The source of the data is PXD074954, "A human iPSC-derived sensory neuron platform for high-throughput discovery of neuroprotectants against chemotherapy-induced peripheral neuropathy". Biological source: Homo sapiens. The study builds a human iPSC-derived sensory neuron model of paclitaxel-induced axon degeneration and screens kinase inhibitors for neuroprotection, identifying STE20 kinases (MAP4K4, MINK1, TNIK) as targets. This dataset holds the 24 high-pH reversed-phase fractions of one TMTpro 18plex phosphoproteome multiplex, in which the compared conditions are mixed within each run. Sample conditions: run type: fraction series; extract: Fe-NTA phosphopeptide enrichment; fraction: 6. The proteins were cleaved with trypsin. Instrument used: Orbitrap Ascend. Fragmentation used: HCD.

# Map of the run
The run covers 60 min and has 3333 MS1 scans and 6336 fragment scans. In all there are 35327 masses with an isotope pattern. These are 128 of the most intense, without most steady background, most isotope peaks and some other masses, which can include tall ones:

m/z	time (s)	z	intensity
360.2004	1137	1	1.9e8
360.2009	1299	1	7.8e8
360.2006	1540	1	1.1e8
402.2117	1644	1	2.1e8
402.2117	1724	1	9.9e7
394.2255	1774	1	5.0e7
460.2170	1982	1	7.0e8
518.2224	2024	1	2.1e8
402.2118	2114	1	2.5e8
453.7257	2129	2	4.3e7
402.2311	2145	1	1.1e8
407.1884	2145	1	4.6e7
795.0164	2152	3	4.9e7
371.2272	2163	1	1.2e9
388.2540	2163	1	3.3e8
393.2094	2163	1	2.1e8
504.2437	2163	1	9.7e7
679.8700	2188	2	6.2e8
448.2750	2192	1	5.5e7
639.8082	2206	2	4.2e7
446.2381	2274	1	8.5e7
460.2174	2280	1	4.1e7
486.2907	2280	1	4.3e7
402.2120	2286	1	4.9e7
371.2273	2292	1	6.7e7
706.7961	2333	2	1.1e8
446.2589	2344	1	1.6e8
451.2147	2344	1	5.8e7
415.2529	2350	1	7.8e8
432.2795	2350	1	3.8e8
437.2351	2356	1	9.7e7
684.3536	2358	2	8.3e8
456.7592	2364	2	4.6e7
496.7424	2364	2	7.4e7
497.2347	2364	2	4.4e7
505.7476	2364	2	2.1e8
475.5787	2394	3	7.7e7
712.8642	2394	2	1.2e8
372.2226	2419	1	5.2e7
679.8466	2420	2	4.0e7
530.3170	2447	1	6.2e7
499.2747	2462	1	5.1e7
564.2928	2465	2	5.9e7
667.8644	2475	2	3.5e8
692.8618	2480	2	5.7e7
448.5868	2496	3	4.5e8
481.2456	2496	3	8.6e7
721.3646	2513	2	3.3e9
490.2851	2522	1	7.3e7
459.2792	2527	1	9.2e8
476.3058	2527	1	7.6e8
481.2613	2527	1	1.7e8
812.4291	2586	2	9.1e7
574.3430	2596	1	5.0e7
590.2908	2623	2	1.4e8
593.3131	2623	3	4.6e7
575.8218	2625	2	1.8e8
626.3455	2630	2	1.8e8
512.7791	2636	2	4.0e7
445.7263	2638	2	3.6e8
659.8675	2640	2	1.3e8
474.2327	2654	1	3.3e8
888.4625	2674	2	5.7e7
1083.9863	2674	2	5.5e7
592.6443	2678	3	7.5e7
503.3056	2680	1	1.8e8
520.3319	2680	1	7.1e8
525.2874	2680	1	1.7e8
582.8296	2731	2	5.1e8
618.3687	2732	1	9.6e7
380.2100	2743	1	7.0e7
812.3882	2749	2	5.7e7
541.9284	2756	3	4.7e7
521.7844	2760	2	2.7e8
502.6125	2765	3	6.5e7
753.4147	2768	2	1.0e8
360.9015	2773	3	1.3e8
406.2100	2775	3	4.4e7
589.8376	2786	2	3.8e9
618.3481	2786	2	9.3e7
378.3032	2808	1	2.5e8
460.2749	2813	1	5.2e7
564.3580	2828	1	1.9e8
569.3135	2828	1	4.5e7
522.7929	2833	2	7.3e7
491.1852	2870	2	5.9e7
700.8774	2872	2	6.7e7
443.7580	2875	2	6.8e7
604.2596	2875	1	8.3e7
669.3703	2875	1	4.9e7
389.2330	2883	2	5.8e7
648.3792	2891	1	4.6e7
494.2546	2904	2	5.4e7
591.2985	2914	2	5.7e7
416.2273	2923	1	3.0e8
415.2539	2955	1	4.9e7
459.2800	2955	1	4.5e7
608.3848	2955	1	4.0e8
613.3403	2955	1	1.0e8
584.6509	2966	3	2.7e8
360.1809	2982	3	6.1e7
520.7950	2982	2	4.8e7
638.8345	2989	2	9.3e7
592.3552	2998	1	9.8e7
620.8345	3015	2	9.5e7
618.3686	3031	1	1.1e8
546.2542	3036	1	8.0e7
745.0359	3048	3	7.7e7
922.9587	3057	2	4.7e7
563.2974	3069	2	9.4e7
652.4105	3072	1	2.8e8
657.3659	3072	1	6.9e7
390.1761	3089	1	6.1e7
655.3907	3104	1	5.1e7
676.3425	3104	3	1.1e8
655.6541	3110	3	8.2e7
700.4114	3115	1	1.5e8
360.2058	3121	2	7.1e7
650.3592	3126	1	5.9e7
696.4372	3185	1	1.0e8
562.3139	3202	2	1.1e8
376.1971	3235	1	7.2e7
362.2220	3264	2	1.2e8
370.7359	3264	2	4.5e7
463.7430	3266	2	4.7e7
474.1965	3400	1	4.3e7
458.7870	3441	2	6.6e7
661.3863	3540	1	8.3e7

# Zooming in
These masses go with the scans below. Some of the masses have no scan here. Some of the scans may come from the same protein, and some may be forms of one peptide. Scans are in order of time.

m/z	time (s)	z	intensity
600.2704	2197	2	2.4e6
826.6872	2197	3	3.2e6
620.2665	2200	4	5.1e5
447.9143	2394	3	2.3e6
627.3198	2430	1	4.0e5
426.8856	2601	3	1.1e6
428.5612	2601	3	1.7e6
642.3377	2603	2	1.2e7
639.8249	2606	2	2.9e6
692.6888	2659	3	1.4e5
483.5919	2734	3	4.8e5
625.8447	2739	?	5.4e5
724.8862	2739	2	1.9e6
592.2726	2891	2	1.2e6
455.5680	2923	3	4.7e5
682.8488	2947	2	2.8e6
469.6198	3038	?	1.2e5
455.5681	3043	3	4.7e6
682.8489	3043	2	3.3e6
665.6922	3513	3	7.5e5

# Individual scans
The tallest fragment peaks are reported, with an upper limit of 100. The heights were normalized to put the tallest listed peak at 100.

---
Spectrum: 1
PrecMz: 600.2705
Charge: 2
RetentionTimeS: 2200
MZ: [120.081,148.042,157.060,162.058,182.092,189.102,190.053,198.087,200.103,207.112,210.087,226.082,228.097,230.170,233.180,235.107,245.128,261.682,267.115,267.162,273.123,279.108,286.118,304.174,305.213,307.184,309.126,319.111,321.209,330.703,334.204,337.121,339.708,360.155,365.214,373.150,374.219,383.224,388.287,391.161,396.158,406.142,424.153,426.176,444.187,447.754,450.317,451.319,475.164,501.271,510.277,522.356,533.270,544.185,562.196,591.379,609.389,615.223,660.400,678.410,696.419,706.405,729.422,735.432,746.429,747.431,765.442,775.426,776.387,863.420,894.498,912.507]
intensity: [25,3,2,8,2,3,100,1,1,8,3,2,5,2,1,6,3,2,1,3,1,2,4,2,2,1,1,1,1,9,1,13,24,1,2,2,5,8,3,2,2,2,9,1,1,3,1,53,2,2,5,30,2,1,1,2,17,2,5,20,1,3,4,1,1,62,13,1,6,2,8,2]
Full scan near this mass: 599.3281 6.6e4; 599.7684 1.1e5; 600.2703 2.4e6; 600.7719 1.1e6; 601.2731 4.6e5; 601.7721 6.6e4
Peak assignments: y1 (451.319); y2 (522.356); y3 (609.389); y4 (776.387); y5 (863.420); b1 (190.053); b2 (337.121); b3 (424.153); y3-18 (591.379); y4-98 (678.410); y4-98^2 (339.708); y5-98 (765.442); y5-98^2 (383.224); y6-98 (912.507); b2-64 (273.123); b2-18 (319.111); b3-64 (360.155); b3-18 (406.142); a1 (162.058); a2 (309.126); a3 (396.158); internal FS-28 (207.112); internal FS (235.107); Imm-F (120.081); intact tag (305.213)
Call: [Acetyl]-M[Oxidation]FSS[Phospho]SAK[TMTpro]
How sure: 98%

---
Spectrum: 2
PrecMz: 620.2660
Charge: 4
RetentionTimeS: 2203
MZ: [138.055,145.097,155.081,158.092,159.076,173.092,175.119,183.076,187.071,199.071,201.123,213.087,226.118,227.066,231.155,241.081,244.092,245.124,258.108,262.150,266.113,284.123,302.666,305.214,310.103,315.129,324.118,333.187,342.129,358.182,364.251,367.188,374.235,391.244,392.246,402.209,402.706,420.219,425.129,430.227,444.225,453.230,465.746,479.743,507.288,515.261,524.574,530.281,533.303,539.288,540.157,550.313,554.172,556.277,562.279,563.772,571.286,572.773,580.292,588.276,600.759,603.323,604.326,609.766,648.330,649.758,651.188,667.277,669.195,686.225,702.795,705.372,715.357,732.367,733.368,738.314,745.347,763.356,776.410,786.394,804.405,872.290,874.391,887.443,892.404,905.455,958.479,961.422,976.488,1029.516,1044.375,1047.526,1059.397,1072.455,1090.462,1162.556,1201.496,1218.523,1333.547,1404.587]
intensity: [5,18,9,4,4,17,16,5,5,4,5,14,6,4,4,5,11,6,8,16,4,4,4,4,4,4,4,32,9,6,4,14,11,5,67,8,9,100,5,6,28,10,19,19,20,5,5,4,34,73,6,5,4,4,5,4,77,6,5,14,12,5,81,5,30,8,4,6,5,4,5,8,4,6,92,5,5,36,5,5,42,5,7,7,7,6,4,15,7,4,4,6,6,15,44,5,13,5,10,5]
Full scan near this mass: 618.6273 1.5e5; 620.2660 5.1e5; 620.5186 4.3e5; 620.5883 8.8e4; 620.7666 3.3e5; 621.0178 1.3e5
Peak assignments: y1 (175.119); y2 (262.150); y3 (333.187); y4 (420.219); y5 (533.303); y6 (648.330); y7 (763.356); y8 (892.404); y9 (1059.397); b1 (392.246); b3 (604.326); b4 (733.368); b5 (804.405); b6 (905.455); b7 (976.488); b8 (1047.526); b9 (1162.556); y1-17 (158.092); y2-17 (245.124); y4-18 (402.209); y7-18 (745.347); y8-18 (874.391); y9-98 (961.422); y10-98 (1090.462); y11-98 (1218.523); y11-98^2 (609.766); y12-98 (1333.547); y12-98^2 (667.277); y13-98 (1404.587); y13-98^2 (702.795); y14-98^2 (738.314); b4-18 (715.357); b5-18 (786.394); b6-18 (887.443); b7-18 (958.479); b8-18 (1029.516); a1 (364.251); a4 (705.372); a5 (776.410); internal AT-28 (145.097); internal AT-18 (155.081); internal SA (159.076); internal AT (173.092); internal AD (187.071); internal LS (201.123); internal PD (213.087); internal DQ (244.092); internal QE (258.108); internal ADQ (315.129); internal PDE-18 (324.118); internal PDE (342.129); intact tag (305.214)
Call: [TMTpro]-SPDEATAADQES[Phospho]EDDLSASR
How sure: 99%

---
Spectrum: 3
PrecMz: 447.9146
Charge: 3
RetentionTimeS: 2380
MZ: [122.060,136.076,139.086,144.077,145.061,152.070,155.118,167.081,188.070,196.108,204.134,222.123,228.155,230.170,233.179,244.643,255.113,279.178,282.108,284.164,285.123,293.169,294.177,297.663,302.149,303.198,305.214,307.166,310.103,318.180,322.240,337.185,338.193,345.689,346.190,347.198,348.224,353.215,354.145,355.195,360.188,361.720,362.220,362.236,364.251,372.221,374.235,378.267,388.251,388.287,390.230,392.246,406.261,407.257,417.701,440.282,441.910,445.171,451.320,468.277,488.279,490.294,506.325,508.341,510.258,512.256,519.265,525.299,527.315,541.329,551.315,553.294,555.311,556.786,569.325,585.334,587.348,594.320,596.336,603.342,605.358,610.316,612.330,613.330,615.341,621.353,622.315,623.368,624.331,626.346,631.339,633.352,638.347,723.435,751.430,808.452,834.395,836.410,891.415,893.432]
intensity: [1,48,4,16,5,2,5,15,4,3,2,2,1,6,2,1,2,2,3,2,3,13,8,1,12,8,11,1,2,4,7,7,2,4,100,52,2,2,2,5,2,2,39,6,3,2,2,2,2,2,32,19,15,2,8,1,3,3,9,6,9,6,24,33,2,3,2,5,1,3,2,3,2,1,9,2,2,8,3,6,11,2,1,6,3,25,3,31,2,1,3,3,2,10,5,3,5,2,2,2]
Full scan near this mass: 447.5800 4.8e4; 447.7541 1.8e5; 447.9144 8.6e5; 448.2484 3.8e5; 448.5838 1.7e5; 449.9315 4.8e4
Peak assignments: y1 (451.320); y2 (508.341); y3 (623.368); b2 (490.294); b5 (834.395); b6 (891.415); y3-18 (605.358); p-18^3 (441.910); intact tag (305.214)
Call: [TMTpro]-NANDDGK[TMTpro]
How sure: 90%

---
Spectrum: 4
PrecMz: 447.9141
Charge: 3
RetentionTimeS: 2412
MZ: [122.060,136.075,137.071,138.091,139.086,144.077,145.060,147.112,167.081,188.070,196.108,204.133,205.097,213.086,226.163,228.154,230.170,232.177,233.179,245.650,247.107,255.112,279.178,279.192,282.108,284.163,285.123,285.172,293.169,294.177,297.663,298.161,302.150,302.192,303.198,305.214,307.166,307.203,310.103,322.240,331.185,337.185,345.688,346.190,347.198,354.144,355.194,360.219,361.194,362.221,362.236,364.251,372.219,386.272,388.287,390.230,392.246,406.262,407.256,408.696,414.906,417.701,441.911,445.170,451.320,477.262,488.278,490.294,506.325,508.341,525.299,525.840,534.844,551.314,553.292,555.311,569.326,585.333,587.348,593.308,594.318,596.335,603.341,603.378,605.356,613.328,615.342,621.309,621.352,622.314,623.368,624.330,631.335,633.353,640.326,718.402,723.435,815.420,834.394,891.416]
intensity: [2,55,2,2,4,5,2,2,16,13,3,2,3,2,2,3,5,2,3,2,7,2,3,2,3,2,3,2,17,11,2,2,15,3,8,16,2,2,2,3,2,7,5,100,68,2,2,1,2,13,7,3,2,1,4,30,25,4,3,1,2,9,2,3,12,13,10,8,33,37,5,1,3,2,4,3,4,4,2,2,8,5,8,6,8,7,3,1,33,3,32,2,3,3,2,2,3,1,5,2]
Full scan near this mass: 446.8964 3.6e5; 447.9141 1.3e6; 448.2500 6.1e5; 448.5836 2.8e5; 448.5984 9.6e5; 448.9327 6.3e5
The same precursor as scan 3. Shared peaks include that scan's b2, b5, b6, y1, y2 and y3.
Peak assignments: y1 (451.320); y1^2 (226.163); y2 (508.341); y3 (623.368); b2 (490.294); b5 (834.394); b6 (891.416); y3-18 (605.356); p-18^3 (441.911); intact tag (305.214)
Call: [TMTpro]-NANDDGK[TMTpro]
How sure: 90%

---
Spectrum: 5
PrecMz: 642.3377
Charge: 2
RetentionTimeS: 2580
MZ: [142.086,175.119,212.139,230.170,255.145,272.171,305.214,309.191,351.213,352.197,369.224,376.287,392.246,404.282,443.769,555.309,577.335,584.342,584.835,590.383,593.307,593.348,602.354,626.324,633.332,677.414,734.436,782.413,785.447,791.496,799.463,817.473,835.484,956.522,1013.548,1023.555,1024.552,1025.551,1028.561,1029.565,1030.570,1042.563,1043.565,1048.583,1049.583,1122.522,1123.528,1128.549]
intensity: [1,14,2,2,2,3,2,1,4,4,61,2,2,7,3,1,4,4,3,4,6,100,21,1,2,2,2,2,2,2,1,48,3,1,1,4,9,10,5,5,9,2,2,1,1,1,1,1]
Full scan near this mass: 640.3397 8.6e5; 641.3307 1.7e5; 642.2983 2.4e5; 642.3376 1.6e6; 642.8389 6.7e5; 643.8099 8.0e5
Peak assignments: y1 (175.119); y2 (272.171); y3 (369.224); b4 (677.414); b5 (734.436); y2-17 (255.145); y3-18 (351.213); y3-17 (352.197); b6-98 (817.473); p-98^2 (593.348); p-18^2 (633.332); intact tag (305.214)
Call: [TMTpro]-ASLTGT[Phospho]PPR
How sure: 95%

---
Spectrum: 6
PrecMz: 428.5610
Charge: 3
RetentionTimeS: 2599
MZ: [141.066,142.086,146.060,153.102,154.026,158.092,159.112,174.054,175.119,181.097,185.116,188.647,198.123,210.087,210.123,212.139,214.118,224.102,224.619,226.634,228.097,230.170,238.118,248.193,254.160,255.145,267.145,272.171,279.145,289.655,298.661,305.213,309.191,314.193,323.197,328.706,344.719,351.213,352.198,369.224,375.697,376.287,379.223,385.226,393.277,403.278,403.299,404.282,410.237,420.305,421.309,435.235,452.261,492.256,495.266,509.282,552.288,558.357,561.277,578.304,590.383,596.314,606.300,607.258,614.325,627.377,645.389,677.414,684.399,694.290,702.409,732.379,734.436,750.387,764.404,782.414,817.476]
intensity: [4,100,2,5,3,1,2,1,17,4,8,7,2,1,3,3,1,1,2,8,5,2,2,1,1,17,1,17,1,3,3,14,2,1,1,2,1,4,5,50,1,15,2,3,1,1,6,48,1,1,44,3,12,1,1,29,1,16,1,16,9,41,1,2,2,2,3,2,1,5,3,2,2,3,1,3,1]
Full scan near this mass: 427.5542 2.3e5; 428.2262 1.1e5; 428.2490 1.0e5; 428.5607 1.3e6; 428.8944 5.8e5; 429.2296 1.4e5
Same neutral mass as scan 5, in a different charge state and at about the same time. Recurring here: that scan's b4, b5, y1, y2 and y3.
Peak assignments: y1 (175.119); y2 (272.171); y3 (369.224); y3^2 (185.116); y5 (607.258); b4 (677.414); b5 (734.436); y1-17 (158.092); y2-18 (254.160); y2-17 (255.145); y3-18 (351.213); y3-17 (352.198); y4-98 (452.261); y4-98^2 (226.634); y5-98 (509.282); b3-18 (558.357); b6-98 (817.476); intact tag (305.213)
Call: [TMTpro]-ASLTGT[Phospho]PPR
How sure: 99%

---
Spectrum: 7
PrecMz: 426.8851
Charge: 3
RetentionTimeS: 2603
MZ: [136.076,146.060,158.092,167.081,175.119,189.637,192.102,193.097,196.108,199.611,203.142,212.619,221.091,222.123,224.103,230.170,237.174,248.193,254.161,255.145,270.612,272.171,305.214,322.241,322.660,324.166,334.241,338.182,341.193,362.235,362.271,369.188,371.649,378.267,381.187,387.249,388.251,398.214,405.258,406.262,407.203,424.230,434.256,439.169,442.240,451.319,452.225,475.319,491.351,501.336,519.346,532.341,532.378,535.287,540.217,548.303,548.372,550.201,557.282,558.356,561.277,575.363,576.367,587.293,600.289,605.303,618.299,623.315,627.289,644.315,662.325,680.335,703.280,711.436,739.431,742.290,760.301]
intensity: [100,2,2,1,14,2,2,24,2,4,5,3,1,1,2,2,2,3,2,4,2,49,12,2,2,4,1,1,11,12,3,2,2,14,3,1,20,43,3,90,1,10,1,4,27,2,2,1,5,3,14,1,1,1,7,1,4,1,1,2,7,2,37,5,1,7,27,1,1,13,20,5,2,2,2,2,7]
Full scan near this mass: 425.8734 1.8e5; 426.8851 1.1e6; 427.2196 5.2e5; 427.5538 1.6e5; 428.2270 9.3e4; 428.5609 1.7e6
Peak assignments: y1 (175.119); y2 (272.171); y3 (439.169); y4 (540.217); y4^2 (270.612); y5 (703.280); y6 (760.301); b1 (406.262); b2 (519.346); b3 (576.367); b4 (739.431); y1-17 (158.092); y2-18 (254.161); y2-17 (255.145); y3-98 (341.193); y4-98 (442.240); y5-98 (605.303); y6-98 (662.325); y6-18 (742.290); y6-18^2 (371.649); b2-18 (501.336); b3-18 (558.356); a1 (378.267); a2 (491.351); a3 (548.372); a4 (711.436); internal GY-28 (193.097); internal GY (221.091); Imm-Y (136.076); intact tag (305.214)
Call: [TMTpro]-TIGYTS[Phospho]PR
How sure: 99%

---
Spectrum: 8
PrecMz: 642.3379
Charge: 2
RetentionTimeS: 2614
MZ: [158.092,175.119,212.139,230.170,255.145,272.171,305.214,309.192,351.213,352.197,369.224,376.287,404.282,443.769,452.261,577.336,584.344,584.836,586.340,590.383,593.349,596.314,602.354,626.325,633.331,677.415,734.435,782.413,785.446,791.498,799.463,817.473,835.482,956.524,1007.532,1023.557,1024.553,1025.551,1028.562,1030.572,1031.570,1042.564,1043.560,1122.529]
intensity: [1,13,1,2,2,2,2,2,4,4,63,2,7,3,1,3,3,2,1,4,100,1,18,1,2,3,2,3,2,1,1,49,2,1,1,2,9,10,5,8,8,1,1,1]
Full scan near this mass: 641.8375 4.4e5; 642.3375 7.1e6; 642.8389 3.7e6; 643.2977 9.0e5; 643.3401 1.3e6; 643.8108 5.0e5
Same neutral mass as scan 6, in a different charge state and at about the same time. Shared peaks include scan 6's b4, b5, y1, y2 and y3.
Peak assignments: y1 (175.119); y2 (272.171); y3 (369.224); b4 (677.415); b5 (734.435); y1-17 (158.092); y2-17 (255.145); y3-18 (351.213); y3-17 (352.197); y4-98 (452.261); b6-98 (817.473); p-98^2 (593.349); p-18^2 (633.331); intact tag (305.214)
Call: [TMTpro]-ASLTGT[Phospho]PPR
How sure: 98%

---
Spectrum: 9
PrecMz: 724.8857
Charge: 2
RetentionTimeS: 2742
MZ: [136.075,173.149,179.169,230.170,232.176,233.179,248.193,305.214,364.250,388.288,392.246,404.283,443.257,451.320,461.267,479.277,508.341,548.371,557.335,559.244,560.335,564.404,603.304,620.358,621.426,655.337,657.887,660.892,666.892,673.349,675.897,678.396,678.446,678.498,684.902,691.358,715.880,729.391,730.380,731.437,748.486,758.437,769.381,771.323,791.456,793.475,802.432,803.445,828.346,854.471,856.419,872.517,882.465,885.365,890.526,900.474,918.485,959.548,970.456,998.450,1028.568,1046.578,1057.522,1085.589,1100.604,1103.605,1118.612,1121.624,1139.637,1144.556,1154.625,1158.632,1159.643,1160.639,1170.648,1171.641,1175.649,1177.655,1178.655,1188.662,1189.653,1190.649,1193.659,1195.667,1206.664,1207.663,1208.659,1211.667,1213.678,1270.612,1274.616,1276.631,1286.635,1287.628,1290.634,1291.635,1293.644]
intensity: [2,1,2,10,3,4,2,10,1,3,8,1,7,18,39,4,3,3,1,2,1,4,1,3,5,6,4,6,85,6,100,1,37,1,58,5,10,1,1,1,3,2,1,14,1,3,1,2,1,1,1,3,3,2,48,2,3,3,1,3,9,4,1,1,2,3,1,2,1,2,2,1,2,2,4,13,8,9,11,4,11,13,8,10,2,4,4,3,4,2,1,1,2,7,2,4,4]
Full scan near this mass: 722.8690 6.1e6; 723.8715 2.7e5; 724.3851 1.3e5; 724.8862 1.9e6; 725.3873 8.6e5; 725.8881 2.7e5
Peak assignments: y1 (451.320); y2 (564.404); y3 (621.426); y4 (678.446); y5 (793.475); y6 (890.526); y7 (1057.522); b1 (392.246); b2 (559.244); b4 (771.323); b5 (828.346); b6 (885.365); b7 (998.450); y6-18 (872.517); y7-98 (959.548); b2-98 (461.267); b4-98 (673.349); b7-98 (900.474); a1 (364.250); a7 (970.456); p-98^2 (675.897); p-18^2 (715.880); intact tag (305.214)
Call: [TMTpro]-SS[Phospho]PDGGLK[TMTpro]
How sure: 99%

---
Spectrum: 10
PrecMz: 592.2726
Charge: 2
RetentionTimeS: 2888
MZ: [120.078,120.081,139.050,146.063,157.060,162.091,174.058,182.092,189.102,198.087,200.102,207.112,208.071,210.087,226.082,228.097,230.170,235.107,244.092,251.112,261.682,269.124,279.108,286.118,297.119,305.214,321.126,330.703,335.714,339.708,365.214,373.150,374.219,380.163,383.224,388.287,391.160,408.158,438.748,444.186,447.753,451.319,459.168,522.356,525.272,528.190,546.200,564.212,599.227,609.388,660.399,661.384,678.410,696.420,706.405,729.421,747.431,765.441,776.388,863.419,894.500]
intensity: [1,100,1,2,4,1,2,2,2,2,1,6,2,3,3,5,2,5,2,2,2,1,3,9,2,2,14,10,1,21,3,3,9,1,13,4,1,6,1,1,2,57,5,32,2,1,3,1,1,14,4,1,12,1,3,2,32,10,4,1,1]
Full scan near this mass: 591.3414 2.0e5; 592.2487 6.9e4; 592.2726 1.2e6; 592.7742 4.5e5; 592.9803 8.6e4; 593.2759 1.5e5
Relative to scan 1, the neutral mass is about 16.00 Da lighter. Recurring here: that scan's y1, y2, y3, y4 and y5. Moved by the same mass: scan 1's b1 to 174.058, b2 to 321.126, b3 to 408.158.
Peak assignments: y1 (451.319); y2 (522.356); y3 (609.388); y4 (776.388); y5 (863.419); b1 (174.058); b2 (321.126); b3 (408.158); y4-98 (678.410); y4-98^2 (339.708); y5-98 (765.441); y5-98^2 (383.224); b5-98 (564.212); a1 (146.063); a3 (380.163); internal FS-28 (207.112); internal FS (235.107); Imm-F (120.081); intact tag (305.214)
Call: [Acetyl]-MFSS[Phospho]SAK[TMTpro]
How sure: 98%

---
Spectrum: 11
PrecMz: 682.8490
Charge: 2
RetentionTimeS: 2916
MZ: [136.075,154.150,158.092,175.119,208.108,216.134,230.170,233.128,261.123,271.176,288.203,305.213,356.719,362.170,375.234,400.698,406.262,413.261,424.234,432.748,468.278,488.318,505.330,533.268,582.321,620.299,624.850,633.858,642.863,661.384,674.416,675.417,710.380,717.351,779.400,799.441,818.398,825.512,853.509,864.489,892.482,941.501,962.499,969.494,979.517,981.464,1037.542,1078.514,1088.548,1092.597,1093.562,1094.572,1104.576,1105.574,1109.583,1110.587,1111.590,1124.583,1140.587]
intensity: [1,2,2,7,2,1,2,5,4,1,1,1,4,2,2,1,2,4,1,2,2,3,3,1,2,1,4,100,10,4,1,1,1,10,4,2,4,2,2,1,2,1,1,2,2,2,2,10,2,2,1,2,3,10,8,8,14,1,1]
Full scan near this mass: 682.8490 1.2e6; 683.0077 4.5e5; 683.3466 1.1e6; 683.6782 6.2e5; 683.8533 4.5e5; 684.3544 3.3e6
Peak assignments: y1 (175.119); y2 (288.203); y3 (375.234); y4 (488.318); b1 (468.278); b2 (582.321); b3 (710.380); y1-17 (158.092); y2-17 (271.176); y7-98 (799.441); b4-98 (779.400); b5-98 (892.482); b6-98 (979.517); b7-98 (1092.597); p-98^2 (633.858); Imm-Y (136.075); intact tag (305.213)
Call: [TMTpro]-YNQS[Phospho]ISLR
How sure: 99%

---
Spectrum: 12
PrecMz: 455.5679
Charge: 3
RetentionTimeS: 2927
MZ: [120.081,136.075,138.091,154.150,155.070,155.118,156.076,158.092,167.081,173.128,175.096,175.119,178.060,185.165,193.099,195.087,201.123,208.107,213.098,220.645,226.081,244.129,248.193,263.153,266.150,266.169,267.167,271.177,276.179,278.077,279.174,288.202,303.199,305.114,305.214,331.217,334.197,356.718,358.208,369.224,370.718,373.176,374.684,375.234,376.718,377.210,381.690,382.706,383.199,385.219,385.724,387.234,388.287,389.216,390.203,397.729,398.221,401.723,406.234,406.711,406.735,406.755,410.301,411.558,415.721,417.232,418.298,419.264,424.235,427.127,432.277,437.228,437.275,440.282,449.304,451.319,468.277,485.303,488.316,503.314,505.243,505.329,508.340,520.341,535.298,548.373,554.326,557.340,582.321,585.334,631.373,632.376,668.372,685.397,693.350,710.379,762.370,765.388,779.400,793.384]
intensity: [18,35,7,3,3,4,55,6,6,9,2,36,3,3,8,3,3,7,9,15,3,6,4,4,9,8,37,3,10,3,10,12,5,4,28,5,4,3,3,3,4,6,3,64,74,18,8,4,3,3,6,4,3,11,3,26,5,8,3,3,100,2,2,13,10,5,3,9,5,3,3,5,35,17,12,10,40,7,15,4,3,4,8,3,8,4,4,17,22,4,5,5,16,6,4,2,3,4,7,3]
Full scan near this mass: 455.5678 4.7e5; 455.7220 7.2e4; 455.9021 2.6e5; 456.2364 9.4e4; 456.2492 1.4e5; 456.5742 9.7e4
The same neutral mass as scan 11, in a different charge state and at about the same time. Recurring here: that scan's b1, b2, b3, y1, y2, y3 and y4.
Peak assignments: y1 (175.119); y2 (288.202); y3 (375.234); y4 (488.316); b1 (468.277); b2 (582.321); b3 (710.379); y1-17 (158.092); y2-17 (271.177); y3-17 (358.208); y5-98 (557.340); y5-98^2 (279.174); y6-98 (685.397); b3-17 (693.350); b4-98 (779.400); a1 (440.282); a2 (554.326); Imm-Y (136.075); intact tag (305.214)
Call: [TMTpro]-YNQS[Phospho]ISLR
How sure: 99%

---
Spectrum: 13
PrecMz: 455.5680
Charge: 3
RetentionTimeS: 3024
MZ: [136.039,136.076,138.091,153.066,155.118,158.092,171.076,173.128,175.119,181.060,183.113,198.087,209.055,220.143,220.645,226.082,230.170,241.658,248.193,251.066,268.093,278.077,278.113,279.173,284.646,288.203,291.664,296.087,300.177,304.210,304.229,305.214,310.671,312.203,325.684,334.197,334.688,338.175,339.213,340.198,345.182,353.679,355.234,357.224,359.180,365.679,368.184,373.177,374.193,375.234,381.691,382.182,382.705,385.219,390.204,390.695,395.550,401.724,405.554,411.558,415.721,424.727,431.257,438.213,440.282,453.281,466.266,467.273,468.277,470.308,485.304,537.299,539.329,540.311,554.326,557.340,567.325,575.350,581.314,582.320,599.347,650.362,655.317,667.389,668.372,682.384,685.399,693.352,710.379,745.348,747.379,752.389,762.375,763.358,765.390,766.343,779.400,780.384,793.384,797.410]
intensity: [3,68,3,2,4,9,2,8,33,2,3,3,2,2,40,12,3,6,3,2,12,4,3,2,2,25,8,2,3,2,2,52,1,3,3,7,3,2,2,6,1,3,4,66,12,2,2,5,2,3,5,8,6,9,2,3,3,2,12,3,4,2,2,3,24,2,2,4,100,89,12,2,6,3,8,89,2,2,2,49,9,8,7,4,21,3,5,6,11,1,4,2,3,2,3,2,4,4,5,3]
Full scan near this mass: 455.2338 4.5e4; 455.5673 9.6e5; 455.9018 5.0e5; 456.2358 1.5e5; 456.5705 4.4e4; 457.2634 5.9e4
Same precursor as scan 12, but 2 min later. A modification may sit on another residue here, which would move the fragments between the two sites. Recurring here: scan 12's b1, b2, b3, y1 and y2.
Peak assignments: y1 (175.119); y2 (288.203); y4^2 (284.646); y5 (655.317); b1 (468.277); b2 (582.320); b3 (710.379); b4 (797.410); y1-17 (158.092); y3-98 (357.224); y4-98 (470.308); y5-98 (557.340); y5-98^2 (279.173); y6-98 (685.399); y6-17 (766.343); b3-17 (693.352); b4-18 (779.400); b4-17 (780.384); a1 (440.282); a2 (554.326); a3 (682.384); Imm-Y (136.076); intact tag (305.214)
Call: [TMTpro]-YNQSIS[Phospho]LR
How sure: 99%

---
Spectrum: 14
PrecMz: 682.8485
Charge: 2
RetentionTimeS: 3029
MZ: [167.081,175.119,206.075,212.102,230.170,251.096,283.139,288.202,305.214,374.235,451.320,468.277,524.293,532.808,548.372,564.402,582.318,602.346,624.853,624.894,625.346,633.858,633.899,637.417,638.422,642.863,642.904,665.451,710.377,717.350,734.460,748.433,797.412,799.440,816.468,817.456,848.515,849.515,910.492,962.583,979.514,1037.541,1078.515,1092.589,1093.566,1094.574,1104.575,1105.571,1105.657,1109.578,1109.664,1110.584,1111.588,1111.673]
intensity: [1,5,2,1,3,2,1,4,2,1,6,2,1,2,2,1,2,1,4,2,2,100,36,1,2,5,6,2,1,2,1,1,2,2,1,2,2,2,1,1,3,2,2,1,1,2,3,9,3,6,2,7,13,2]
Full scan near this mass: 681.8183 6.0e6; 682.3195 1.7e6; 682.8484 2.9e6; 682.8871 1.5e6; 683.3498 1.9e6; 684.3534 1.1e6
Same neutral mass as scan 13, in a different charge state and at about the same time. The peaks in common include that scan's b1, b2, b3, b4, y1 and y2.
Peak assignments: y1 (175.119); y2 (288.202); b1 (468.277); b2 (582.318); b3 (710.377); b4 (797.412); b5 (910.492); y7-98 (799.440); b6-98 (979.514); b7-98 (1092.589); p-98^2 (633.858); intact tag (305.214)
Call: [TMTpro]-YNQSIS[Phospho]LR
How sure: 98%

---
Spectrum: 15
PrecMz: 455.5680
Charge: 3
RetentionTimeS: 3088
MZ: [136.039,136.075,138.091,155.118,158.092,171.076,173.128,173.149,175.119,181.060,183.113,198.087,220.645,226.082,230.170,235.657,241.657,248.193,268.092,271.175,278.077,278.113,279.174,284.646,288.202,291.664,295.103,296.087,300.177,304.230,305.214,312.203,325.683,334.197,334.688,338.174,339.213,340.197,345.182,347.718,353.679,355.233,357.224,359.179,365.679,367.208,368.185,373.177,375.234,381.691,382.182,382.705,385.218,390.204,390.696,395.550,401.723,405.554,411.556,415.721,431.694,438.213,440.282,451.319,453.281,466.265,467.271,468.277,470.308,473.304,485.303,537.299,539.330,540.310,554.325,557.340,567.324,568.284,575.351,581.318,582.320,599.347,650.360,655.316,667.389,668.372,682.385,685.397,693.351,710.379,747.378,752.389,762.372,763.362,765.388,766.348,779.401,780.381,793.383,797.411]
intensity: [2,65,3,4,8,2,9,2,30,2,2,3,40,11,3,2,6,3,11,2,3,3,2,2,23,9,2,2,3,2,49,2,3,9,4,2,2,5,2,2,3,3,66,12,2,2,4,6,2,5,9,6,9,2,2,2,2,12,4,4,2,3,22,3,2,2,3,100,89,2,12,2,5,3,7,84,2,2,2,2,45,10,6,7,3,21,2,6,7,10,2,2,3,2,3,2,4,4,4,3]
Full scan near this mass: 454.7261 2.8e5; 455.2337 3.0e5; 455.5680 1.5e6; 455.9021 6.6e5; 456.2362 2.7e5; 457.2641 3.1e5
The same precursor as scan 13. Recurring here: that scan's b1, b2, b3, b4, y1, y2, y4^2 and y5.
Peak assignments: y1 (175.119); y2 (288.202); y4 (568.284); y4^2 (284.646); y5 (655.316); b1 (468.277); b2 (582.320); b3 (710.379); b4 (797.411); y1-17 (158.092); y2-17 (271.175); y3-98 (357.224); y4-98 (470.308); y4-98^2 (235.657); y5-98 (557.340); y5-98^2 (279.174); y6-98 (685.397); y6-17 (766.348); b3-17 (693.351); b4-18 (779.401); b4-17 (780.381); a1 (440.282); a2 (554.325); a3 (682.385); Imm-Y (136.075); intact tag (305.214)
Call: [TMTpro]-YNQSIS[Phospho]LR
How sure: 99%

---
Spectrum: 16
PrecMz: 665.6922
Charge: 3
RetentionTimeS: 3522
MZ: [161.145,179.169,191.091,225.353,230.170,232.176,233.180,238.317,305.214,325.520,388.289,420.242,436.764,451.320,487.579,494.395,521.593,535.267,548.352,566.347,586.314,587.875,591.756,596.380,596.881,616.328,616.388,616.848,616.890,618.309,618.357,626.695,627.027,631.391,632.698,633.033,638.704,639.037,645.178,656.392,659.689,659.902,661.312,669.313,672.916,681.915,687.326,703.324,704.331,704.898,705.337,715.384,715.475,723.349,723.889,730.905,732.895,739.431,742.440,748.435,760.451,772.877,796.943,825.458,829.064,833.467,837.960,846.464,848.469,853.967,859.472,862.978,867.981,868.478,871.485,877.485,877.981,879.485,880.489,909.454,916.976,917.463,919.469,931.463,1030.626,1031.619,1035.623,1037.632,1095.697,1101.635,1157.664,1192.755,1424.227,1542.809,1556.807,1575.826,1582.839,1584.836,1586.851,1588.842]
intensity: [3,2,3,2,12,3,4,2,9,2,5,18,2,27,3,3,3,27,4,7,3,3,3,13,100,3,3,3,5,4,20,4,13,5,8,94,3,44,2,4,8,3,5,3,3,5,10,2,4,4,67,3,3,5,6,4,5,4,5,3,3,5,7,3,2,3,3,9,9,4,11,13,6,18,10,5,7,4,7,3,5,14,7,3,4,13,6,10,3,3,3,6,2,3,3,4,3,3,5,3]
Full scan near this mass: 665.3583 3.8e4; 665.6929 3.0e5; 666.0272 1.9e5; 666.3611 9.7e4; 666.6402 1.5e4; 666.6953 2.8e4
Peak assignments: y1 (451.320); y2 (566.347); y4 (1095.697); y4^2 (548.352); y5 (1192.755); y5^2 (596.881); y7^2 (730.905); y8 (1575.826); b1 (420.242); b2 (535.267); b8^2 (772.877); y5-18^2 (587.875); y6-98^2 (631.391); y7-98^2 (681.915); y8-98^2 (739.431); b3-18 (618.309); b4-98 (705.337); b8-98^2 (723.889); p-98^3 (633.033); p-18^3 (659.689); internal PPK[TMTpro]D (742.440); intact tag (305.214)
Call: [TMTpro]-DDTS[Phospho]PPK[TMTpro]DK[TMTpro]
How sure: 98%

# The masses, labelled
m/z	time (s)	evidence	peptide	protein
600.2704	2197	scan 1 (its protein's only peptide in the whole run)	[Acetyl]-M[Oxidation]FSS[Phospho]SAK[TMTpro]	RPS7 (rests on one peptide)
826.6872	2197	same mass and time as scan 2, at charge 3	[TMTpro]-SPDEATAADQES[Phospho]EDDLSASR	FARP1
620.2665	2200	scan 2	[TMTpro]-SPDEATAADQES[Phospho]EDDLSASR	FARP1
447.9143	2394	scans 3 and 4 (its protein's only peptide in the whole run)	[TMTpro]-NANDDGK[TMTpro]	DDX59 (rests on one peptide)
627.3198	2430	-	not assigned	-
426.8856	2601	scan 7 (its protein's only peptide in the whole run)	[TMTpro]-TIGYTS[Phospho]PR	KMT2E (rests on one peptide)
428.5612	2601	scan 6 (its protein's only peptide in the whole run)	[TMTpro]-ASLTGT[Phospho]PPR	Uncharacterized protein DKFZp434B061 (Q9UF83) (rests on one peptide)
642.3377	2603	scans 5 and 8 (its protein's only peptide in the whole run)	[TMTpro]-ASLTGT[Phospho]PPR	Uncharacterized protein DKFZp434B061 (Q9UF83) (rests on one peptide)
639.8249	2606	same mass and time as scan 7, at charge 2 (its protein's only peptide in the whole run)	[TMTpro]-TIGYTS[Phospho]PR	KMT2E (rests on one peptide)
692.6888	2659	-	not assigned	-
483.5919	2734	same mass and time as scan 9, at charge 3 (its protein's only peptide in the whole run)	[TMTpro]-SS[Phospho]PDGGLK[TMTpro]	PRRC2A (rests on one peptide)
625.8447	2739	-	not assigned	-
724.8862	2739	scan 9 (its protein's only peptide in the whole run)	[TMTpro]-SS[Phospho]PDGGLK[TMTpro]	PRRC2A (rests on one peptide)
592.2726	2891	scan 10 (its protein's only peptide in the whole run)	[Acetyl]-MFSS[Phospho]SAK[TMTpro]	RPS7 (rests on one peptide)
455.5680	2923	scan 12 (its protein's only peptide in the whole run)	[TMTpro]-YNQS[Phospho]ISLR	XPR1 (rests on one peptide)
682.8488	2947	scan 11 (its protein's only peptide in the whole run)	[TMTpro]-YNQS[Phospho]ISLR	XPR1 (rests on one peptide)
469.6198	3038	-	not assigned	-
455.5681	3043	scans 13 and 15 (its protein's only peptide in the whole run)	[TMTpro]-YNQSIS[Phospho]LR	XPR1 (rests on one peptide)
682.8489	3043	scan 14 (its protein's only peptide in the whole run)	[TMTpro]-YNQSIS[Phospho]LR	XPR1 (rests on one peptide)
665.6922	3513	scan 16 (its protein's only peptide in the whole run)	[TMTpro]-DDTS[Phospho]PPK[TMTpro]DK[TMTpro]	ARHGAP21 (rests on one peptide)